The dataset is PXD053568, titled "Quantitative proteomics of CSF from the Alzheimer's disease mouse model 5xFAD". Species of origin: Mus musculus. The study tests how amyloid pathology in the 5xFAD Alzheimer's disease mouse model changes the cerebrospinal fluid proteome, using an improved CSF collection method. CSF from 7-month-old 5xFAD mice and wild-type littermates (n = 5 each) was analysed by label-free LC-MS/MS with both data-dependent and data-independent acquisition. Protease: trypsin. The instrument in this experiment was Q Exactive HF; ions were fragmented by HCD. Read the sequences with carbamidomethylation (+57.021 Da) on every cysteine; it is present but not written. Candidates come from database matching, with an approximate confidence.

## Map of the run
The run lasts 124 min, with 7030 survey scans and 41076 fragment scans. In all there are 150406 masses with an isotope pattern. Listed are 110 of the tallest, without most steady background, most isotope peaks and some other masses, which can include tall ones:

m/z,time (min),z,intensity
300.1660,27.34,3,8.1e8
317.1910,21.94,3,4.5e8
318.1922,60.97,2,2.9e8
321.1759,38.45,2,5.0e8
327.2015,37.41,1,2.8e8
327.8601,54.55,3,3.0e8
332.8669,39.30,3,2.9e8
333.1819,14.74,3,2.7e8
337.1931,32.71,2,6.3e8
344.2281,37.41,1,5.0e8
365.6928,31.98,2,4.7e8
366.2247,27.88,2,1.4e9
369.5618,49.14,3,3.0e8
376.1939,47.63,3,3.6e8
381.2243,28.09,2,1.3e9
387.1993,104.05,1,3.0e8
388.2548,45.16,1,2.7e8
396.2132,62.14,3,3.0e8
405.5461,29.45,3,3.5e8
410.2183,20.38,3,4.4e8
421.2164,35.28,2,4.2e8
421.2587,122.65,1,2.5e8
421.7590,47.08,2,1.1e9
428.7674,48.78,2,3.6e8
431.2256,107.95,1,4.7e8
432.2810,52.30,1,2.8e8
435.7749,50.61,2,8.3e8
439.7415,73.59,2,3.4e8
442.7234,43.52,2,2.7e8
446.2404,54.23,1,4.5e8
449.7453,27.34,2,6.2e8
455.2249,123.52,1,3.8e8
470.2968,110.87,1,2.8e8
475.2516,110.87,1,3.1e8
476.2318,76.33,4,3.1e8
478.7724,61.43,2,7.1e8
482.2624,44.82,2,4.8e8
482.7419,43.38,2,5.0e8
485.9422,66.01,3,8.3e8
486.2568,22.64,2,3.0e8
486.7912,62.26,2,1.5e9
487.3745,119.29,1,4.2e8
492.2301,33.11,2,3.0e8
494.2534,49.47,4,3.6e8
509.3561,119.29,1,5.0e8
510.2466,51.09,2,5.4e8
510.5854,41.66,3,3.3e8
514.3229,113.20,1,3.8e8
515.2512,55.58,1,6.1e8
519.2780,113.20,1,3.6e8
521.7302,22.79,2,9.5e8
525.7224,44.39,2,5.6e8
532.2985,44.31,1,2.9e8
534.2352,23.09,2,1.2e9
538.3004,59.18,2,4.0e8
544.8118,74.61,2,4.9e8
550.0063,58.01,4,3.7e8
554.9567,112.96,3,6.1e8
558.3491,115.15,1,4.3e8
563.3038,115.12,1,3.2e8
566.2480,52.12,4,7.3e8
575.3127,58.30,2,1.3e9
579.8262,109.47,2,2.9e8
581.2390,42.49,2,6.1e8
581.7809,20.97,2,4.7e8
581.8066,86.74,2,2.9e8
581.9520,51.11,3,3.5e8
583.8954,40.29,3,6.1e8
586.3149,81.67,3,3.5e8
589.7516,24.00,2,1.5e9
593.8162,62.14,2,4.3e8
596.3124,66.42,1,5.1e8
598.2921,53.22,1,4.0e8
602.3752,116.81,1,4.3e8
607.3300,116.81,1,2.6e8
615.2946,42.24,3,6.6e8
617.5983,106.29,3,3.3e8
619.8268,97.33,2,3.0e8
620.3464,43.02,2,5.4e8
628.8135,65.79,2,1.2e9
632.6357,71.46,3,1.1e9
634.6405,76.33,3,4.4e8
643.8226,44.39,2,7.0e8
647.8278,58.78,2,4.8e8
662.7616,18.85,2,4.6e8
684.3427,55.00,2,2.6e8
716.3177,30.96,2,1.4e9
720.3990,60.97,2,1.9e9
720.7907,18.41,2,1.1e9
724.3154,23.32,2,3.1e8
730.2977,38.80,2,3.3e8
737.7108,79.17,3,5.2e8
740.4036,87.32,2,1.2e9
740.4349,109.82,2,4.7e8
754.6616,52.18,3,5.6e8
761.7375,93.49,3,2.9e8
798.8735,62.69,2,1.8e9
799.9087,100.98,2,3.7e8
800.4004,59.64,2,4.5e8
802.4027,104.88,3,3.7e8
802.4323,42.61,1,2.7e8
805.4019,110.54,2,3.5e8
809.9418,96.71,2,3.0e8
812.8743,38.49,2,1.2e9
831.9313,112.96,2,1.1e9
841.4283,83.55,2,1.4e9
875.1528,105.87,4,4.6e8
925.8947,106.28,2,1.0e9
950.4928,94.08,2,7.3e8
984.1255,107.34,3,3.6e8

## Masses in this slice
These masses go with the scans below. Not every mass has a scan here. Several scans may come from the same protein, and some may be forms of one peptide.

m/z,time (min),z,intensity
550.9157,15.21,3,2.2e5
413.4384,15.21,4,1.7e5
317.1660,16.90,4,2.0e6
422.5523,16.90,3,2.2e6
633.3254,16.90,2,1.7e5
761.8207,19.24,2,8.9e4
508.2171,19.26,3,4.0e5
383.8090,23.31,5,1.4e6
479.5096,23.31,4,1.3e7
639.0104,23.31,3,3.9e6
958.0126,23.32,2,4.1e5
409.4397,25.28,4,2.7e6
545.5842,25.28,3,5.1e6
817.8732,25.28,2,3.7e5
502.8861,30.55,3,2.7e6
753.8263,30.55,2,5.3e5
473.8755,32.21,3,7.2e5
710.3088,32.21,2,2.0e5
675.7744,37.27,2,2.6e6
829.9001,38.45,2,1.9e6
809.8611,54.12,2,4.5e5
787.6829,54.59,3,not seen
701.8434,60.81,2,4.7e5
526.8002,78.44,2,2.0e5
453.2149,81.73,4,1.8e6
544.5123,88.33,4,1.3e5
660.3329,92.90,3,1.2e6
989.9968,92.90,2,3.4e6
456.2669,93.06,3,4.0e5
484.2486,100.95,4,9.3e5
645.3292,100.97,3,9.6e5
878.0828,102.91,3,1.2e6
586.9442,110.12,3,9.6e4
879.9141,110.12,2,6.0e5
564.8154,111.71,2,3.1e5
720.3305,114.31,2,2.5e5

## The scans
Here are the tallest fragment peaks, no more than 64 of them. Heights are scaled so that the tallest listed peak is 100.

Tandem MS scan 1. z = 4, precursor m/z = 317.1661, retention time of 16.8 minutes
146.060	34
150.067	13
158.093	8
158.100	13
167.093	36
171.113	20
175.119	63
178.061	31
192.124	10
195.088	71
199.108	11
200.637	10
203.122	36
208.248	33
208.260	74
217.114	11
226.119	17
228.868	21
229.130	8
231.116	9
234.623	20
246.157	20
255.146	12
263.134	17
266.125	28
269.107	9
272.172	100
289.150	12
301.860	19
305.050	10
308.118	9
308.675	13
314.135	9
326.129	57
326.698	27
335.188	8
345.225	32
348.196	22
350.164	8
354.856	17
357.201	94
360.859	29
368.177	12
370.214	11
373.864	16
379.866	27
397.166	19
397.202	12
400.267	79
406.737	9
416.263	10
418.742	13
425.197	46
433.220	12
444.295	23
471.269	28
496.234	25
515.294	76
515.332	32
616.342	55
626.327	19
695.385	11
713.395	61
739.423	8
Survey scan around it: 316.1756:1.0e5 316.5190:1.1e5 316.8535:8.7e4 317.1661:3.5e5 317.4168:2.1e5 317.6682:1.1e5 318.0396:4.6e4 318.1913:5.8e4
Explained peaks:
272.17: y2
357.20: y6 2+
400.27: y3
515.29: y4
175.12: y1
713.40: y6
326.13: int GHM
616.34: y5
425.20: int GHMV
360.86: y9 3+
266.13: int AGH
379.87: y10 3+
348.20: y6-H2O 2+
397.17: int AGHM
308.68: y5 2+
368.18: int HMV
255.15: y2-NH3
695.39: y6-H2O
192.12: y3-NH3 2+
200.64: y3 2+
314.14: int PTD
406.74: y7 2+
158.09: a3
Possible identities:
* GAGHMVPTDKPR (very strong)

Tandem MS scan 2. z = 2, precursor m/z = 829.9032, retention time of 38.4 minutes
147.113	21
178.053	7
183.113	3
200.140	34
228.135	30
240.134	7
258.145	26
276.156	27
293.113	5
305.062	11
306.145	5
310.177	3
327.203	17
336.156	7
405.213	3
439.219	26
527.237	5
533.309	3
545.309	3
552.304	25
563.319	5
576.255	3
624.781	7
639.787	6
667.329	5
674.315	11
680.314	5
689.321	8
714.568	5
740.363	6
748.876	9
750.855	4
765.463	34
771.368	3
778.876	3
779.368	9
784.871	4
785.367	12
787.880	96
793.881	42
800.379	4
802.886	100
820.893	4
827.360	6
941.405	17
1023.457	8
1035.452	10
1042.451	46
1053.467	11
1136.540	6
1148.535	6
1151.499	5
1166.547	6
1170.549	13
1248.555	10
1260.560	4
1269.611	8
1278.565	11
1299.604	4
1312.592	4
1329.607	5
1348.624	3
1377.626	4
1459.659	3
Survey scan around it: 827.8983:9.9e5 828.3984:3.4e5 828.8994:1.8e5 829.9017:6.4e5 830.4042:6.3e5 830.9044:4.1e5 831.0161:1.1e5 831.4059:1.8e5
Explained peaks: no assignments
Possible identities: no peptide assigned

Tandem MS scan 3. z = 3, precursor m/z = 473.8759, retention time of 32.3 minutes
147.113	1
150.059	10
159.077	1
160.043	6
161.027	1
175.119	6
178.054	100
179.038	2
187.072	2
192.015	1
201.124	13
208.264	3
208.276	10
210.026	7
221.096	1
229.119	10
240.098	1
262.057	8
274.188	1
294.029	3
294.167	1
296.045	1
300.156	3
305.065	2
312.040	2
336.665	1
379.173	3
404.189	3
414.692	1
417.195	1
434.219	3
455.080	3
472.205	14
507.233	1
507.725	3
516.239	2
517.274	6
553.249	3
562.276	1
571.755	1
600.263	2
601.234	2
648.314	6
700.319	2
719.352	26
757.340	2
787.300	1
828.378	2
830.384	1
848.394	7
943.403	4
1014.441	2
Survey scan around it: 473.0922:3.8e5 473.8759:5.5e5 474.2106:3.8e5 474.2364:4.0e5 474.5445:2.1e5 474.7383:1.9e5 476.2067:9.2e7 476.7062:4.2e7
Explained peaks:
472.21: b9 2+
150.06: y1
943.40: b9
379.17: b7 2+
553.25: b5
507.73: b10 2+
757.34: b7
828.38: b8
1014.44: b10
600.26: b12 2+
700.32: b6
571.76: b11 2+
414.69: b8 2+
221.10: y2
294.17: b2
Possible identities:
* RHSGDFGADAQGAM (very strong)

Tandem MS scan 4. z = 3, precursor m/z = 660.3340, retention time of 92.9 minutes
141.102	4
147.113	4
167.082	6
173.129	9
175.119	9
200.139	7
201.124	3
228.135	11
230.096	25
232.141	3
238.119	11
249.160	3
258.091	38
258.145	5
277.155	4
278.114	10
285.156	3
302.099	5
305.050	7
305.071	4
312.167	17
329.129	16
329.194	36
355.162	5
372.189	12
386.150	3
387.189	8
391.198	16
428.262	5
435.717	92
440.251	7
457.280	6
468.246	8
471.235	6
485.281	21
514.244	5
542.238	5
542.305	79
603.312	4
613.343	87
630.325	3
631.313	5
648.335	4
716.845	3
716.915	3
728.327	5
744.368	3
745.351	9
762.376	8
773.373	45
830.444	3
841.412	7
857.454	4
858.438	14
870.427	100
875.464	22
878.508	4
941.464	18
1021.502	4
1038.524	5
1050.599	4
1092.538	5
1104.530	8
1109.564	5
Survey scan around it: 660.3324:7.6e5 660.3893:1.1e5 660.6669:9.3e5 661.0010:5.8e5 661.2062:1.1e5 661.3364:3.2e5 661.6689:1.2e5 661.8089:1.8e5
Explained peaks:
870.43: y9
435.72: y9 2+
613.34: y7
542.31: y6
773.37: y8
258.09: int PC
329.19: y3
230.10: int PC-CO
875.46: b8
941.46: y10
312.17: y3-NH3
391.20: int NIY
329.13: int APC
858.44: b8-NH3
372.19: b4
228.14: int LN
278.11: int YN
745.35: b7-NH3
175.12: y1
762.38: b7
387.19: y8 2+
468.25: b5-NH3
1104.53: y11
200.14: int LN-CO
471.24: y10 2+
1109.56: b10
355.16: b4-NH3
1092.54: b10-NH3
631.31: b6-NH3
1038.52: b9
428.26: y4
542.24: int PCAGGV
258.15: b3
857.45: b8-H2O
648.34: b6
1021.50: b9-NH3
277.16: int IY
249.16: int IY-CO
744.37: b7-H2O
285.16: int GLN
386.15: int PCAG
232.14: y2
630.33: b6-H2O
Possible identities:
* SGLNIYNLYAPCAGGVPGR (very strong)

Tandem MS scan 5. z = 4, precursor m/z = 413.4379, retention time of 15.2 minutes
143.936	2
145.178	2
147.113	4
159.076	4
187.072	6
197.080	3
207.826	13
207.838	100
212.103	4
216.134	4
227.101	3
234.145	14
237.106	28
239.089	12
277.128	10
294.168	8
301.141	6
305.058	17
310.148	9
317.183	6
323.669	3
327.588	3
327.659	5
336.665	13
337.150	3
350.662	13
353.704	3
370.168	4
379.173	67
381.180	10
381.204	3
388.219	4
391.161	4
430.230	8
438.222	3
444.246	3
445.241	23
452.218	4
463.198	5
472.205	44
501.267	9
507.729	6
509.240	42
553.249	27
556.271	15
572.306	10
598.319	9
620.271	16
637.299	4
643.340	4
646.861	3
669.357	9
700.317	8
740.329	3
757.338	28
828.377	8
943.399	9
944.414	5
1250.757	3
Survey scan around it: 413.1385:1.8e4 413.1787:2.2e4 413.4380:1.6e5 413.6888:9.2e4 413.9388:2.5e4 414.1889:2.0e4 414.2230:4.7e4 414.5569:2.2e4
Against scan 3, this peptide measures about 231.12 Da heavier. The peaks in common include that scan's b5, b6, b7, b7 2+, b8, b9, b9 2+ and b10 2+. Shifted by that mass: that scan's y1 to 381.18 (y3 here), y2 to 452.22 (y4 here).
Explained peaks:
379.17: b7 2+
472.21: b9 2+
509.24: y5
757.34: b7
553.25: b5
445.24: y5-CH4SO
620.27: y6-NH3
234.15: y2
350.66: b6 2+
277.13: b5 2+
381.18: y3
943.40: b9
310.15: y6-H2O 2+
700.32: b6
294.17: b2
828.38: b8
507.73: b10 2+
187.07: int AD
317.18: y3-CH4SO
463.20: b9-H2O 2+
637.30: y6
391.16: int DFGA
159.08: int AD-CO
147.11: y1
452.22: y4
388.22: y4-CH4SO
370.17: b7-H2O 2+
216.13: y2-H2O
381.20: b3
438.22: b4
Possible identities:
* RHSGDFGADAQGAM[Oxidation]SK (very strong)

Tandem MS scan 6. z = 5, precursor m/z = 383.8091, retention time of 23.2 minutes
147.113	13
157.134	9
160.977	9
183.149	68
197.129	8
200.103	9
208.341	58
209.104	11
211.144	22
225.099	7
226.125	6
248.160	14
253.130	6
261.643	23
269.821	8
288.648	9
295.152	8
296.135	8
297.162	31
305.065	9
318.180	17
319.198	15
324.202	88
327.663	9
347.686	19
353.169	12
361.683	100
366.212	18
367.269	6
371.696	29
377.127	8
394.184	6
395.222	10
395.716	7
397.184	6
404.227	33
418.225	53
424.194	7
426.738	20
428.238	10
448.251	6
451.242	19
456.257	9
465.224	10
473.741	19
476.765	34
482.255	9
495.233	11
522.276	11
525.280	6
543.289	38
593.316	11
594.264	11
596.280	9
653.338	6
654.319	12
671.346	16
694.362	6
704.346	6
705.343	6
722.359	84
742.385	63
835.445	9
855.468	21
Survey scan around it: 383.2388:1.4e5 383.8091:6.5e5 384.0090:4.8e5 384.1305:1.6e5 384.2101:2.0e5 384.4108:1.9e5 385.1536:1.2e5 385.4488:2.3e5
Explained peaks:
361.68: b7 2+
722.36: b7
183.15: int PL-CO
742.39: y7
418.23: b8 2+
543.29: y5
476.77: y9 2+
297.16: b6 2+
371.70: y7 2+
261.64: b5 2+
211.14: int PL
855.47: y8
473.74: b9-NH3 2+
451.24: b4
318.18: y9 3+
671.35: y6
319.20: y3
248.16: y2
147.11: y1
353.17: b7-NH3 2+
654.32: y6-NH3
209.10: int HA
522.28: b5
593.32: b6
428.24: y8 2+
200.10: int AQ
327.66: y6-NH3 2+
482.26: b9 2+
835.45: b8
288.65: b6-NH3 2+
456.26: y4
296.14: int SHA
225.10: int SH
424.19: int AQSH
253.13: b5-NH3 2+
397.18: int SHAT
226.13: b4 2+
694.36: a7
704.35: b7-H2O
653.34: y6-H2O
525.28: y5-H2O
394.18: int GQHA
Possible identities:
* KGQHAAEIQPLAQSHATK (very strong)

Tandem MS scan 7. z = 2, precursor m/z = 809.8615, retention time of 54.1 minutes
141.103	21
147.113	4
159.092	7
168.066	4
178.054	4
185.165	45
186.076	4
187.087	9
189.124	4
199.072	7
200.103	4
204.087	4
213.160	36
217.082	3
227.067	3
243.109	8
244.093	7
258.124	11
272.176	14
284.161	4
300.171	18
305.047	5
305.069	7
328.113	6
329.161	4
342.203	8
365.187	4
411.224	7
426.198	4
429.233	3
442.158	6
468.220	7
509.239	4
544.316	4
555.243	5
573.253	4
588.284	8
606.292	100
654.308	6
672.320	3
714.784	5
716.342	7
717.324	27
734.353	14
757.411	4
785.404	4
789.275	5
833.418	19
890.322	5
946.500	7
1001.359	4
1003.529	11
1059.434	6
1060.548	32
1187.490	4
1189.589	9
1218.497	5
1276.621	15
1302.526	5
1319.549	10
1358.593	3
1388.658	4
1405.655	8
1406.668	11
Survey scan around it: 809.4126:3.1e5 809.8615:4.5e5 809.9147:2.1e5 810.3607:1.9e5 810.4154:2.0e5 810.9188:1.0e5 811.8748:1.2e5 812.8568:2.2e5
Explained peaks:
300.17: b2
272.18: a2
1319.55: y11
243.11: y2-H2O
244.09: y2-NH3
159.09: Imm-W
890.32: y7
1302.53: y11-NH3
789.28: y6
1218.50: y10
1001.36: y8-NH3
1358.59: b11
Possible identities:
* LWTSLQTHCCAQN (strong)

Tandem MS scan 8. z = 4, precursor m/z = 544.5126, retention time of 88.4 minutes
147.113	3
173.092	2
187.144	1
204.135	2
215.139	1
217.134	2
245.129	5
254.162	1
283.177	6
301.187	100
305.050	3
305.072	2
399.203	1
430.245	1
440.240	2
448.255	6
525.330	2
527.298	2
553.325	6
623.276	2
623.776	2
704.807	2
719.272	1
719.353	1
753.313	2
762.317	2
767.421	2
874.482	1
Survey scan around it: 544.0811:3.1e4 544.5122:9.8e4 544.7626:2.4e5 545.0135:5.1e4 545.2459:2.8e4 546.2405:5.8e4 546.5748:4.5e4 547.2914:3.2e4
Explained peaks:
553.33: b4
147.11: y1
762.32: y14 2+
440.24: b3
525.33: a4
704.81: y13 2+
767.42: b6
623.78: y12 2+ isotope
623.28: y12 2+
753.31: y14-H2O 2+
254.16: b2
Possible identities:
* RPWLVDYGESGEQVAGFVK with a calcium ion in place of two protons (+37.947 Da) (unlocalised) (weak)

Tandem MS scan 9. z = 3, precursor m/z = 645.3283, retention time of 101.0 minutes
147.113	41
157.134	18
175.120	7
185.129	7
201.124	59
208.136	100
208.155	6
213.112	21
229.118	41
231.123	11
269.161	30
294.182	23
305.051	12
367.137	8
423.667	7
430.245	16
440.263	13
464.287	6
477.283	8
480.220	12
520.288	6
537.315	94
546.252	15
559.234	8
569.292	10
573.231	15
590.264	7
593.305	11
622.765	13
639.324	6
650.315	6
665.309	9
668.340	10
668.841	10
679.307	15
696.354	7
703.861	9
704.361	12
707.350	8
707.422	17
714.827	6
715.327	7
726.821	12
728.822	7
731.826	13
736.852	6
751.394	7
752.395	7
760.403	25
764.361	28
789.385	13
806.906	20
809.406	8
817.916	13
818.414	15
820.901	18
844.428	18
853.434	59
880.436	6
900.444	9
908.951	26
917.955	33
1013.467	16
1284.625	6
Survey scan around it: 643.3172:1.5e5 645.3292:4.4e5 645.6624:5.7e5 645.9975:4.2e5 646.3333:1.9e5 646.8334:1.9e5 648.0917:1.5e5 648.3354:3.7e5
Explained peaks:
853.43: y16 2+
201.12: a2
147.11: y1
229.12: b2
917.96: y17 2+
764.36: b15 2+
908.95: y17-H2O 2+
760.40: y14 2+
294.18: y2
820.90: b16 2+
157.13: int LA-CO
844.43: y16-H2O 2+
679.31: b13 2+
818.41: y15 2+ isotope
573.23: b11 2+
622.77: b12 2+
817.92: y15 2+
704.36: y13 2+ isotope
668.84: y12 2+ isotope
668.34: y12 2+
569.29: y16 3+
703.86: y13 2+
809.41: y15-NH3 2+
751.39: y14-H2O 2+
185.13: int LA
464.29: y4
639.32: precursor-H2O 3+
Possible identities:
* VEADLAGHGQEVLIGLFK plus a calcium ion in place of two protons (+37.947 Da), site not determined (strong)

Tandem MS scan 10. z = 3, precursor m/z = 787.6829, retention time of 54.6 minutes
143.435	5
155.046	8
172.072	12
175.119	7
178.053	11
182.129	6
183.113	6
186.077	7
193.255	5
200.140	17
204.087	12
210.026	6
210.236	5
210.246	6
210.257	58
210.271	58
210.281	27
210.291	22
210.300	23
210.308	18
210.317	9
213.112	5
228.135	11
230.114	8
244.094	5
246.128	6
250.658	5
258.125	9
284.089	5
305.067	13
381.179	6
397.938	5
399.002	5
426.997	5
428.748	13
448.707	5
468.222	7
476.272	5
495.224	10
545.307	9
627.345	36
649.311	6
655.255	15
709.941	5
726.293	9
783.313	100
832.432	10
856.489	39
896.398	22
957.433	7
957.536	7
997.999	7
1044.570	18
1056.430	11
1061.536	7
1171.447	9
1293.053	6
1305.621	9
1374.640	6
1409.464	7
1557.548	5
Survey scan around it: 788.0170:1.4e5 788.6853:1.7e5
Explained peaks:
783.31: y7
896.40: y8
655.26: y5
172.07: b2
1056.43: y9
832.43: b8
495.22: y4
1171.45: y10
726.29: y6
1305.62: b12
155.05: b2-NH3
1061.54: b10
448.71: y8 2+
284.09: b3-NH3
Possible identities:
* GNEPIHLATQEDCIGACCSTK (very strong)

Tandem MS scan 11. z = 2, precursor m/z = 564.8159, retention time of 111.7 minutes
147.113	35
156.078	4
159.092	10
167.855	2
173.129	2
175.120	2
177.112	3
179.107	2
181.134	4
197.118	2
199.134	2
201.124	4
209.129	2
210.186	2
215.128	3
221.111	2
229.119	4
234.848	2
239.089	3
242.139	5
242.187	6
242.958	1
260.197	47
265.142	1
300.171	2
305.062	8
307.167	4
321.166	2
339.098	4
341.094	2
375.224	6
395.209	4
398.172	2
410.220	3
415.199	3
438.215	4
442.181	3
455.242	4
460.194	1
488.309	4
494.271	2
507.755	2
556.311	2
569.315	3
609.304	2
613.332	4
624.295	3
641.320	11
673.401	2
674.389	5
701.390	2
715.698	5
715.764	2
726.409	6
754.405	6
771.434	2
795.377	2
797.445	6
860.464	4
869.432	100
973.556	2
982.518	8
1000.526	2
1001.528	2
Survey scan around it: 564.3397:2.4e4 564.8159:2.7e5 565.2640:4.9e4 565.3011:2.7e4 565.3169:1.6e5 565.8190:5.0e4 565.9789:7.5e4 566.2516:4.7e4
Explained peaks:
869.43: b8
260.20: y2
147.11: y1
641.32: b6
982.52: b9
726.41: a7
754.41: b7
242.19: y2-H2O
375.22: y3
613.33: a6
229.12: int LD
201.12: int LD-CO
488.31: y4
624.30: b6-NH3
1001.53: y9 isotope
1000.53: y9
321.17: b6 2+
300.17: y5-NH3 2+
556.31: precursor-NH3 2+
Possible identities:
* KAEPSQLDIK (strong)

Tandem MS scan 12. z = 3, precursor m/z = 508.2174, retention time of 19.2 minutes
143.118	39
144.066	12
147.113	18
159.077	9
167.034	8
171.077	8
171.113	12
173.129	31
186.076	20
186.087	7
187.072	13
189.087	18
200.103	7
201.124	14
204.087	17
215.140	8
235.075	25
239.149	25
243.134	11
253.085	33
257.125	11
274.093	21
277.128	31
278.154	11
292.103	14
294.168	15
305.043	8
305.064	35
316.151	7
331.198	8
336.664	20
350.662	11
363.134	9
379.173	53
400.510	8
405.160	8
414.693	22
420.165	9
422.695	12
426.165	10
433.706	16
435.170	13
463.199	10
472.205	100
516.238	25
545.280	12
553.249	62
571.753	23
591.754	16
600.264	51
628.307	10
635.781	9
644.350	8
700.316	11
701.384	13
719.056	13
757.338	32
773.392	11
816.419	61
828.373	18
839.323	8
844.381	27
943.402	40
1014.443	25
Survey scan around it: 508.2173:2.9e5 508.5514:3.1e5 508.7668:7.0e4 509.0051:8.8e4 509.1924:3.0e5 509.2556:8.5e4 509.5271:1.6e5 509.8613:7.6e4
Relative to scan 5, the neutral mass is about 128.09 Da lighter. Shared peaks include scan 5's b5 2+, b6, b6 2+, b7, b7 2+, b8, b9 and b9 2+. Shifted by that mass: scan 5's y3 to 253.09 (y2 here).
Explained peaks:
472.21: b9 2+
553.25: b5
379.17: b7 2+
600.26: b12 2+
943.40: b9
253.09: y2
757.34: b7
277.13: b5 2+
235.08: y2-H2O
1014.44: b10
516.24: y6-CH4SO
571.75: b11 2+
414.69: b8 2+
189.09: y2-CH4SO
828.37: b8
591.75: b12-NH3 2+
294.17: b2
187.07: int AD
350.66: b6 2+
257.13: int AQG
700.32: b6
463.20: b9-H2O 2+
159.08: int AD-CO
363.13: y4-H2O
635.78: b13 2+
186.09: int QG
200.10: int AQ
Possible identities:
* RHSGDFGADAQGAM[Oxidation]S (very strong)

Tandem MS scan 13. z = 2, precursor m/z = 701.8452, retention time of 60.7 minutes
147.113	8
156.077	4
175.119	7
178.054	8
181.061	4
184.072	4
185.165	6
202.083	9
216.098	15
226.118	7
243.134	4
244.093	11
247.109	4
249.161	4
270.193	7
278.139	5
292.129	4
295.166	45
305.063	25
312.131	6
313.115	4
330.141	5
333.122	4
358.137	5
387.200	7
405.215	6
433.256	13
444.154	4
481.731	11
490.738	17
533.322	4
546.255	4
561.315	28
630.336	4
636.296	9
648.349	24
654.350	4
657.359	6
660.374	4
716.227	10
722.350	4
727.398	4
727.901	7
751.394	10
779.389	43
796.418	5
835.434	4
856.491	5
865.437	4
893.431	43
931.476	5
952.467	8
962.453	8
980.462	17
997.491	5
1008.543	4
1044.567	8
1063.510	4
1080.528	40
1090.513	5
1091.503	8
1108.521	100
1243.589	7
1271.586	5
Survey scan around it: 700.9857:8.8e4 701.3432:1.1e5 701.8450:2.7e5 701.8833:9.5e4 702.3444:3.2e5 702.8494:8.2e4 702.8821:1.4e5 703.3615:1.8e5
Explained peaks:
1108.52: b9
295.17: y2
779.39: b6
893.43: b7
1080.53: a9
561.32: b4
648.35: b5
980.46: b8
490.74: b8 2+
216.10: int QS
433.26: b3
481.73: b8-H2O 2+
751.39: a6
636.30: b10 2+
202.08: int NS
962.45: b8-H2O
952.47: a8
1091.50: b9-NH3
1243.59: a10
270.19: b2
405.22: y3-H2O
312.13: int NSQ-H2O
1271.59: b10
330.14: int NSQ
1090.51: b9-H2O
533.32: a4
292.13: int YQ
865.44: a7
184.07: int NS-H2O
333.12: int SMN
630.34: b5-H2O
546.26: b9-NH3 2+
Possible identities:
* RLYQSMNSQYL (very strong)

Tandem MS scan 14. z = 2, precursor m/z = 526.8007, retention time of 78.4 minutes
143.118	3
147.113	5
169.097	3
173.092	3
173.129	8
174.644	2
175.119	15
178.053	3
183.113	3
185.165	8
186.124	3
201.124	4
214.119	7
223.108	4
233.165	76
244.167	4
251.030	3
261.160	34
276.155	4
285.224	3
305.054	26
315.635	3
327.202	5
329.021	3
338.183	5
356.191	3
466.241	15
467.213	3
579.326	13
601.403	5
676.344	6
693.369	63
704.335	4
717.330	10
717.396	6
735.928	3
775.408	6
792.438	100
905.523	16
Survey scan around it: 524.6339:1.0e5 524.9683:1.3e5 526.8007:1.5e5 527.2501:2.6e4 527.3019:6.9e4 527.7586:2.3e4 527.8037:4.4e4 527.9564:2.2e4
Explained peaks:
792.44: y6
233.17: a2
693.37: y5
261.16: b2
905.52: y7
466.24: y3
175.12: y1
579.33: y4
214.12: int VN
676.34: y5-NH3
775.41: y6-NH3
338.18: y2
327.20: int LVN
356.19: int NLQ
186.12: int VN-CO
Possible identities:
* FLVNLQYR (very strong)

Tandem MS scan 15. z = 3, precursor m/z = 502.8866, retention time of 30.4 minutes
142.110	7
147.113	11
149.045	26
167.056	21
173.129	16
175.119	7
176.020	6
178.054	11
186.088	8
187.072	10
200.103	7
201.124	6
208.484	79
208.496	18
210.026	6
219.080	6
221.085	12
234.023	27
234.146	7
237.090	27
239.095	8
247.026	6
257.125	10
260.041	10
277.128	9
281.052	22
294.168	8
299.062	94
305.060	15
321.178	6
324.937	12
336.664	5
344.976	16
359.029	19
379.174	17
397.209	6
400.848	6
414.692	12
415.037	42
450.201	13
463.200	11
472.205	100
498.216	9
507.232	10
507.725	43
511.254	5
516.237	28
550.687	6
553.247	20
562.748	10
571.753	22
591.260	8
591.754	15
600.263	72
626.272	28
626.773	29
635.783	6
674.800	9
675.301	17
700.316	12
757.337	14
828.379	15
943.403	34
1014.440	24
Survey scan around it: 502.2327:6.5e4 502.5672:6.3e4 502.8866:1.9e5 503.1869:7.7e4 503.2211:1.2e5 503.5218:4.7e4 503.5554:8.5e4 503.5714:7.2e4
Compared with scan 12, the neutral mass is about 15.99 Da lighter. The peaks in common include scan 12's b8, b8 2+, b9, b9 2+, b10, b11 2+, b12 2+ and b13 2+. Moved by the same mass: that scan's y2 to 237.09.
Explained peaks:
472.21: b9 2+
600.26: b12 2+
507.73: b10 2+
943.40: b9
626.77: b13-H2O 2+
237.09: y2
1014.44: b10
571.75: b11 2+
553.25: b5
379.17: b7 2+
828.38: b8
591.75: b12-NH3 2+
757.34: b7
414.69: b8 2+
700.32: b6
463.20: b9-H2O 2+
257.13: int AQG
187.07: int AD
562.75: b11-H2O 2+
277.13: b5 2+
186.09: int QG
591.26: b12-H2O 2+
294.17: b2
200.10: int AQ
219.08: y2-H2O
635.78: b13 2+
Possible identities:
* RHSGDFGADAQGAMS (very strong)

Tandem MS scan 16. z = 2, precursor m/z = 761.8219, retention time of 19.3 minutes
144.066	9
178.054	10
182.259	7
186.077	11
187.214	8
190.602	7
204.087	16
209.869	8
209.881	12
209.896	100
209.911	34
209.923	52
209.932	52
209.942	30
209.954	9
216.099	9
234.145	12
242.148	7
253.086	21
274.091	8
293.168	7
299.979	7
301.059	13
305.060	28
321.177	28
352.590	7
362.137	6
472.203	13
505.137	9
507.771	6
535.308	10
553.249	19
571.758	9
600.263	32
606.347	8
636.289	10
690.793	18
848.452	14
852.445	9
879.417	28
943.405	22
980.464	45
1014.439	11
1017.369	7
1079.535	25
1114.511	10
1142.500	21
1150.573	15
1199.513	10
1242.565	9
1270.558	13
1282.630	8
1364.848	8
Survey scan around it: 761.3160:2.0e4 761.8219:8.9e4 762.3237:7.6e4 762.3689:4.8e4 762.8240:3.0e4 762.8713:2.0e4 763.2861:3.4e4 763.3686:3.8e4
The same neutral mass as scan 12, in a different charge state and at about the same time. Recurring here: scan 12's b5, b9, b9 2+, b10, b11 2+, b12 2+ and y2.
Explained peaks:
600.26: b12 2+
943.41: b9
1142.50: b11
253.09: y2
553.25: b5
472.20: b9 2+
1270.56: b13
1014.44: b10
1114.51: a11
1199.51: b12
1242.57: a13
571.76: b11 2+
Possible identities:
* RHSGDFGADAQGAM[Oxidation]S (strong)

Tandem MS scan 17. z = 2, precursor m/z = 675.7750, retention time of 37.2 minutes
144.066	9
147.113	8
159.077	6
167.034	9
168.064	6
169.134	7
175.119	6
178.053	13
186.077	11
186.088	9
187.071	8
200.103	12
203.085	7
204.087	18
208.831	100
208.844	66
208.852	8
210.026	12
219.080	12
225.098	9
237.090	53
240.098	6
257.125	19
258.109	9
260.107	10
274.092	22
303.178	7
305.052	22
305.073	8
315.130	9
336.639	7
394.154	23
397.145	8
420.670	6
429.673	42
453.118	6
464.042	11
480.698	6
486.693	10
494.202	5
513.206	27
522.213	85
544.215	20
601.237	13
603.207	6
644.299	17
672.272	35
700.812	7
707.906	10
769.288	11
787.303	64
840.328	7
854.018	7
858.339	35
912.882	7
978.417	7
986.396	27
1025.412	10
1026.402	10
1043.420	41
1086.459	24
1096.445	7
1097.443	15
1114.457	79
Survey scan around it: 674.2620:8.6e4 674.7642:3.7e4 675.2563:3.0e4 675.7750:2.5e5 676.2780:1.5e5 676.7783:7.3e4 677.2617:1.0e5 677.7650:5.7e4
Compared with scan 15, the neutral mass is about 156.10 Da lighter. The peaks in common include that scan's y2. Shifted by that mass, divided by the ion's charge: scan 15's b5 to 397.15 (b4 here), b6 to 544.22 (b5 here), b7 to 601.24 (b6 here), b8 to 672.27 (b7 here), b8 2+ to 336.64 (b7 2+ here).
Explained peaks:
522.21: b11 2+
1114.46: b12
787.30: b8
237.09: y2
429.67: b9 2+
1043.42: b11
672.27: b7
858.34: b9
513.21: b11-H2O 2+
986.40: b10
1086.46: a12
394.15: b8 2+
544.22: b5
257.13: int AQG
601.24: b6
219.08: y2-H2O
200.10: int AQ
769.29: b8-H2O
1025.41: b11-H2O
260.11: int GAM
186.09: int QG
315.13: int DAQ
225.10: b2
258.11: int ADA
397.15: b4
187.07: int AD
336.64: b7 2+
1096.45: b12-H2O
840.33: b9-H2O
203.09: int AM
159.08: int AD-CO
420.67: b9-H2O 2+
Possible identities:
* HSGDFGADAQGAMS (very strong)

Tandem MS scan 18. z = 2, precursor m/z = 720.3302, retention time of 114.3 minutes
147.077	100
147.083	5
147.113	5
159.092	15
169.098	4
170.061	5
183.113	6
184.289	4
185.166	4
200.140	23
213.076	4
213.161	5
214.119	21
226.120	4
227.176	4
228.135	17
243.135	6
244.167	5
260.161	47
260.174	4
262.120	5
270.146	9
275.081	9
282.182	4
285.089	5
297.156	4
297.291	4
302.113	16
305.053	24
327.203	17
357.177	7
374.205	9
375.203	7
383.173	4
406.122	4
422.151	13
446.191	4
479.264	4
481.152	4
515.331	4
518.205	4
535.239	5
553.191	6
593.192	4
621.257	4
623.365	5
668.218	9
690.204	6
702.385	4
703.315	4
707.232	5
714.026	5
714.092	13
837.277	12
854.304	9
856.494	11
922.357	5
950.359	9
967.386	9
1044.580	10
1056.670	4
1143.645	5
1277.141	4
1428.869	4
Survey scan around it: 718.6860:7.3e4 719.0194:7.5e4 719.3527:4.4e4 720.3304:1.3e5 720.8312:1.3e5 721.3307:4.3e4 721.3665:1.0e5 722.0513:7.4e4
Explained peaks:
147.08: y1
260.16: y2
200.14: int NL-CO
214.12: int VN
327.20: int LVN
228.14: int NL
302.11: b2
159.09: Imm-W
422.15: int CNF
837.28: b6-NH3
275.08: int CN
374.21: y3
967.39: b7
950.36: b7-NH3
854.30: b6
375.20: int NFL
357.18: y3-NH3
243.14: y2-NH3
690.20: b5-NH3
553.19: int MCNF
707.23: b5
262.12: int NF
213.16: int LV
535.24: int CNFL
406.12: int MCN
593.19: b4
185.17: int LV-CO
Possible identities:
* WDMCNFLVNLQ (very strong)

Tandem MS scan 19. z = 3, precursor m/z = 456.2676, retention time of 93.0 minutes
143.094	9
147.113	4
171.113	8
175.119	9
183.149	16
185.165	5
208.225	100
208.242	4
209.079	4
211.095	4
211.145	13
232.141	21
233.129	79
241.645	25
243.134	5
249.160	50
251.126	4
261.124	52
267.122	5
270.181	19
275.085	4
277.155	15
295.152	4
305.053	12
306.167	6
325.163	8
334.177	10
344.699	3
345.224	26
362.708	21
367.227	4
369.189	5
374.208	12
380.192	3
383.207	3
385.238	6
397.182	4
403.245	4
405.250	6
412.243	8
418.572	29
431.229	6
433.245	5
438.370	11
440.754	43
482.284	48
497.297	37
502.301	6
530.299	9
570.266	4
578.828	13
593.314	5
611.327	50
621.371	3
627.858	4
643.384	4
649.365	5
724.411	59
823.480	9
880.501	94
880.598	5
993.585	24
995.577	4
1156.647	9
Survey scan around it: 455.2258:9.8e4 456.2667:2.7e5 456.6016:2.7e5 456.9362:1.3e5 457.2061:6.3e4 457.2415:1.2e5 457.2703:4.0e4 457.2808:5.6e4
Explained peaks:
880.50: y8
233.13: int PY-CO
724.41: y6
261.12: int PY
611.33: y5
249.16: int YI-CO
482.28: y4
440.75: y8 2+
497.30: y9 2+
418.57: y11 3+
345.22: y3
241.65: y4 2+
993.59: y9
362.71: y6 2+
232.14: y2
270.18: int IGV
183.15: a2
277.16: int YI
211.15: b2
578.83: y10 2+
374.21: b3
334.18: int YIG
175.12: y1
823.48: y7
530.30: int PYIGV
1156.65: y10
412.24: y7 2+
171.11: int IG
431.23: int PYIG
306.17: y5 2+
243.13: int LE
433.25: int YIGV
593.31: y5-H2O
643.38: b6
380.19: int LEH
Possible identities:
* LPYIGVLEHIGR (very strong)

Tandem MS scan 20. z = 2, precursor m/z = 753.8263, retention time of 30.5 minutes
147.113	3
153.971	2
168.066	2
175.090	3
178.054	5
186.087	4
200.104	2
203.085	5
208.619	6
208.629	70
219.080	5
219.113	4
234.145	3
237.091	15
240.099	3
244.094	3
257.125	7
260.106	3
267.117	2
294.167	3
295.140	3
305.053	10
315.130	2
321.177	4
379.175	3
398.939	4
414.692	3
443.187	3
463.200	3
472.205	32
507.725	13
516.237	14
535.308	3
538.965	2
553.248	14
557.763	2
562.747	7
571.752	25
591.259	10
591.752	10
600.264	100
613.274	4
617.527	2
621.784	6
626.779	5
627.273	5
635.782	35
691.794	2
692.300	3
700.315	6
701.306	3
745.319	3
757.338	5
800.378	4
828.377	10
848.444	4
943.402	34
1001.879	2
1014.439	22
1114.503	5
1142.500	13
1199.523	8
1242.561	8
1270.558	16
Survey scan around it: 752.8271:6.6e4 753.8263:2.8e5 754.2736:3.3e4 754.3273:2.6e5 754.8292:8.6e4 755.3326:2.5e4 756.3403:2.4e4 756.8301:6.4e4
Same neutral mass as scan 15, in a different charge state and at about the same time. The peaks in common include that scan's b9, b9 2+, b10, b10 2+, b11 2+, b12 2+, b13 2+ and y2.
Explained peaks:
600.26: b12 2+
635.78: b13 2+
943.40: b9
472.21: b9 2+
571.75: b11 2+
1014.44: b10
1270.56: b13
237.09: y2
553.25: b5
1142.50: b11
507.73: b10 2+
828.38: b8
591.75: b12-NH3 2+
591.26: b12-H2O 2+
1199.52: b12
1242.56: a13
257.13: int AQG
562.75: b11-H2O 2+
700.32: b6
219.08: y2-H2O
626.78: b13-H2O 2+
203.09: int AM
1114.50: a11
757.34: b7
627.27: b13-NH3 2+
186.09: int QG
800.38: a8
701.31: b14 2+
294.17: b2
260.11: int GAM
244.09: int GAD
463.20: b9-H2O 2+
692.30: b14-H2O 2+
414.69: b8 2+
379.18: b7 2+
175.09: int AM-CO
200.10: int AQ
315.13: int DAQ
Possible identities:
* RHSGDFGADAQGAMS (very strong)

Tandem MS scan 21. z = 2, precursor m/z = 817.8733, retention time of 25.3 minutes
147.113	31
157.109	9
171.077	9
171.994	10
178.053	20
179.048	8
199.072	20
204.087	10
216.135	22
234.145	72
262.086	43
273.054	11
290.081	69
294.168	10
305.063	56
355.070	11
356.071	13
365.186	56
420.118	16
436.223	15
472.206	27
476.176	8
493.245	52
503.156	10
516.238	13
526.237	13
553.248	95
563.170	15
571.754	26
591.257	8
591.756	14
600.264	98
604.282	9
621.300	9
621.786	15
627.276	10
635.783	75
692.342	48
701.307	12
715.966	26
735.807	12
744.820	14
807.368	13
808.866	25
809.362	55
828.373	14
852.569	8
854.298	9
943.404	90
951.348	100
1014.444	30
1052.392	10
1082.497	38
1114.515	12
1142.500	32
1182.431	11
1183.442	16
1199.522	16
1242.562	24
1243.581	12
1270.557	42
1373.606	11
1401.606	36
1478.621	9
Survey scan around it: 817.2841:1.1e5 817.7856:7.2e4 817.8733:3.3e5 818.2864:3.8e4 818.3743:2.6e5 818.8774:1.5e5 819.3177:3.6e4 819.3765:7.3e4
Compared with scan 5, this peptide measures about 15.99 Da lighter. Recurring here: that scan's b2, b5, b8, b9, b9 2+, y1 and y2. Shifted by that mass: scan 5's y3 to 365.19, y4 to 436.22, y5 to 493.25, y6 to 621.30.
Explained peaks:
600.26: b12 2+
553.25: b5
943.40: b9
635.78: b13 2+
234.15: y2
365.19: y3
809.36: precursor-NH3 2+
493.25: y5
692.34: y7
1270.56: b13
1082.50: y11
1401.61: b14
1142.50: b11
147.11: y1
1014.44: b10
472.21: b9 2+
571.75: b11 2+
808.87: precursor-H2O 2+
1242.56: a13
216.14: y2-H2O
1199.52: b12
436.22: y4
591.76: b12-NH3 2+
828.37: b8
744.82: b15 2+
807.37: y8
701.31: b14 2+
1373.61: a14
294.17: b2
627.28: b13-NH3 2+
604.28: y6-NH3
621.30: y6
591.26: b12-H2O 2+
Possible identities:
* RHSGDFGADAQGAMSK (very strong)

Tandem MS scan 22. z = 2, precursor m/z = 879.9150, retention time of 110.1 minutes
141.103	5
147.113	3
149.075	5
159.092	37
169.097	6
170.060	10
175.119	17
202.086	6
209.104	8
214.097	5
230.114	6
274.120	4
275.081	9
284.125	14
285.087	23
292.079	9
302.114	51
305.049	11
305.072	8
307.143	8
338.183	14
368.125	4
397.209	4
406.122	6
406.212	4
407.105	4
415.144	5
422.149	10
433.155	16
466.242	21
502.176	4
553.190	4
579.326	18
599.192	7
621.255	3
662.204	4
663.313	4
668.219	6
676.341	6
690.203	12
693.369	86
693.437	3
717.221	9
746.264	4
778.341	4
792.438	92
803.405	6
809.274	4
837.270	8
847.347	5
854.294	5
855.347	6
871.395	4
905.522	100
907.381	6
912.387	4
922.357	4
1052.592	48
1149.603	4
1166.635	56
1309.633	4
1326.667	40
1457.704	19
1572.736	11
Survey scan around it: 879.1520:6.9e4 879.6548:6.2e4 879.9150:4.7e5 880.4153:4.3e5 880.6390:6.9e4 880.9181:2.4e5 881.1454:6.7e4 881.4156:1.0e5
Compared with scan 18, the neutral mass is about 319.17 Da heavier. The peaks in common include that scan's b2 and b6. Shifted by that mass: scan 18's y1 to 466.24 (y3 here), y2 to 579.33 (y4 here), y3 to 693.37 (y5 here).
Explained peaks:
905.52: y7
792.44: y6
693.37: y5
1166.64: y9
302.11: b2
1052.59: y8
1326.67: y10
159.09: Imm-W
466.24: y3
1457.70: y11
579.33: y4
175.12: y1
433.16: b3
338.18: y2
690.20: b5-NH3
1572.74: y12
422.15: int CNF
292.08: int MC
275.08: int CN
837.27: b6-NH3
406.12: int MCN
676.34: y5-NH3
854.29: b6
415.14: b3-H2O
553.19: int MCNF
1149.60: y9-NH3
1309.63: y10-NH3
407.11: int DMC
871.40: precursor-NH3 2+
274.12: a2
Possible identities:
* WDMCNFLVNLQYR (strong)

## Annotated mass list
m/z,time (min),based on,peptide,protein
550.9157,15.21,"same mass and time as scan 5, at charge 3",RHSGDFGADAQGAM[Oxidation]SK,Mb
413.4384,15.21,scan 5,RHSGDFGADAQGAM[Oxidation]SK,Mb
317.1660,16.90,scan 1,GAGHMVPTDKPR,Ctsa
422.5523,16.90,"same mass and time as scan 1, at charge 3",GAGHMVPTDKPR,Ctsa
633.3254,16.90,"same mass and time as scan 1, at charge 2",GAGHMVPTDKPR,Ctsa
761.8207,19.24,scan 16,RHSGDFGADAQGAM[Oxidation]S,Mb
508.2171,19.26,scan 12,RHSGDFGADAQGAM[Oxidation]S,Mb
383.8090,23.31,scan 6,KGQHAAEIQPLAQSHATK,Mb
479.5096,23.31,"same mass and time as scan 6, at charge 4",KGQHAAEIQPLAQSHATK,Mb
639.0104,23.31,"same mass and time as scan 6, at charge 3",KGQHAAEIQPLAQSHATK,Mb
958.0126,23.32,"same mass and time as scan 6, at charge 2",KGQHAAEIQPLAQSHATK,Mb
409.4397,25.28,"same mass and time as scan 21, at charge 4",RHSGDFGADAQGAMSK,Mb
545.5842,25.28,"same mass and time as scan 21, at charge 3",RHSGDFGADAQGAMSK,Mb
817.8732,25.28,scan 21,RHSGDFGADAQGAMSK,Mb
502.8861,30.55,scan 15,RHSGDFGADAQGAMS,Mb
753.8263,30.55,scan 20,RHSGDFGADAQGAMS,Mb
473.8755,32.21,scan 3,RHSGDFGADAQGAM,Mb
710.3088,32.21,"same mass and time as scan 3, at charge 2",RHSGDFGADAQGAM,Mb
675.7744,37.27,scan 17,HSGDFGADAQGAMS,Mb
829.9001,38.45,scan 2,unassigned,-
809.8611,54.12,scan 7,LWTSLQTHCCAQN,Ctsa
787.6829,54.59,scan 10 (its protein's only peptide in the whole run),GNEPIHLATQEDCIGACCSTK,Mansc1 (rests on one peptide)
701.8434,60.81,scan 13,RLYQSMNSQYL,Ctsa
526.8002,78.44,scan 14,FLVNLQYR,Ctsa
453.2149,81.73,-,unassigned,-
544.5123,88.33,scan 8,RPWLVDYGESGEQVAGFVK + a calcium ion in place of two protons (+37.947 Da) (site open) (only a guess),"Ctsa, if the peptide is right"
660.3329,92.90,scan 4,SGLNIYNLYAPCAGGVPGR,Ctsa
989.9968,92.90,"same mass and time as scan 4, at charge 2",SGLNIYNLYAPCAGGVPGR,Ctsa
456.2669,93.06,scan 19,LPYIGVLEHIGR,Slitrk4
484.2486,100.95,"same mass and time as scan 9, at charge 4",VEADLAGHGQEVLIGLFK with a calcium ion in place of two protons (+37.947 Da) (unlocalised),Mb
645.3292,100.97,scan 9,VEADLAGHGQEVLIGLFK + a calcium ion in place of two protons (+37.947 Da) (site open),Mb
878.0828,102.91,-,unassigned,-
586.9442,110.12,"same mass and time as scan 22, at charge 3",WDMCNFLVNLQYR,Ctsa
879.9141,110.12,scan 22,WDMCNFLVNLQYR,Ctsa
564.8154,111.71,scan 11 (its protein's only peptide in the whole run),KAEPSQLDIK,Map2 (rests on one peptide)
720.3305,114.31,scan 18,WDMCNFLVNLQ,Ctsa

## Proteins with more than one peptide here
- Scans 1, 4, 7, 13, 14, 18 and 22: 7 peptides of Lysosomal protective protein (Ctsa, P16675). These scans cover residues 227-239, 265-283, 353-376 and 448-459 of its 474 residues. Scan 8 may belong here too.
- Scans 3, 5, 6, 9, 12, 15, 16, 17, 20 and 21: 6 peptides of Myoglobin (Mb, P04247). These scans cover residues 18-35, 80-97 and 119-134 of its 154 residues.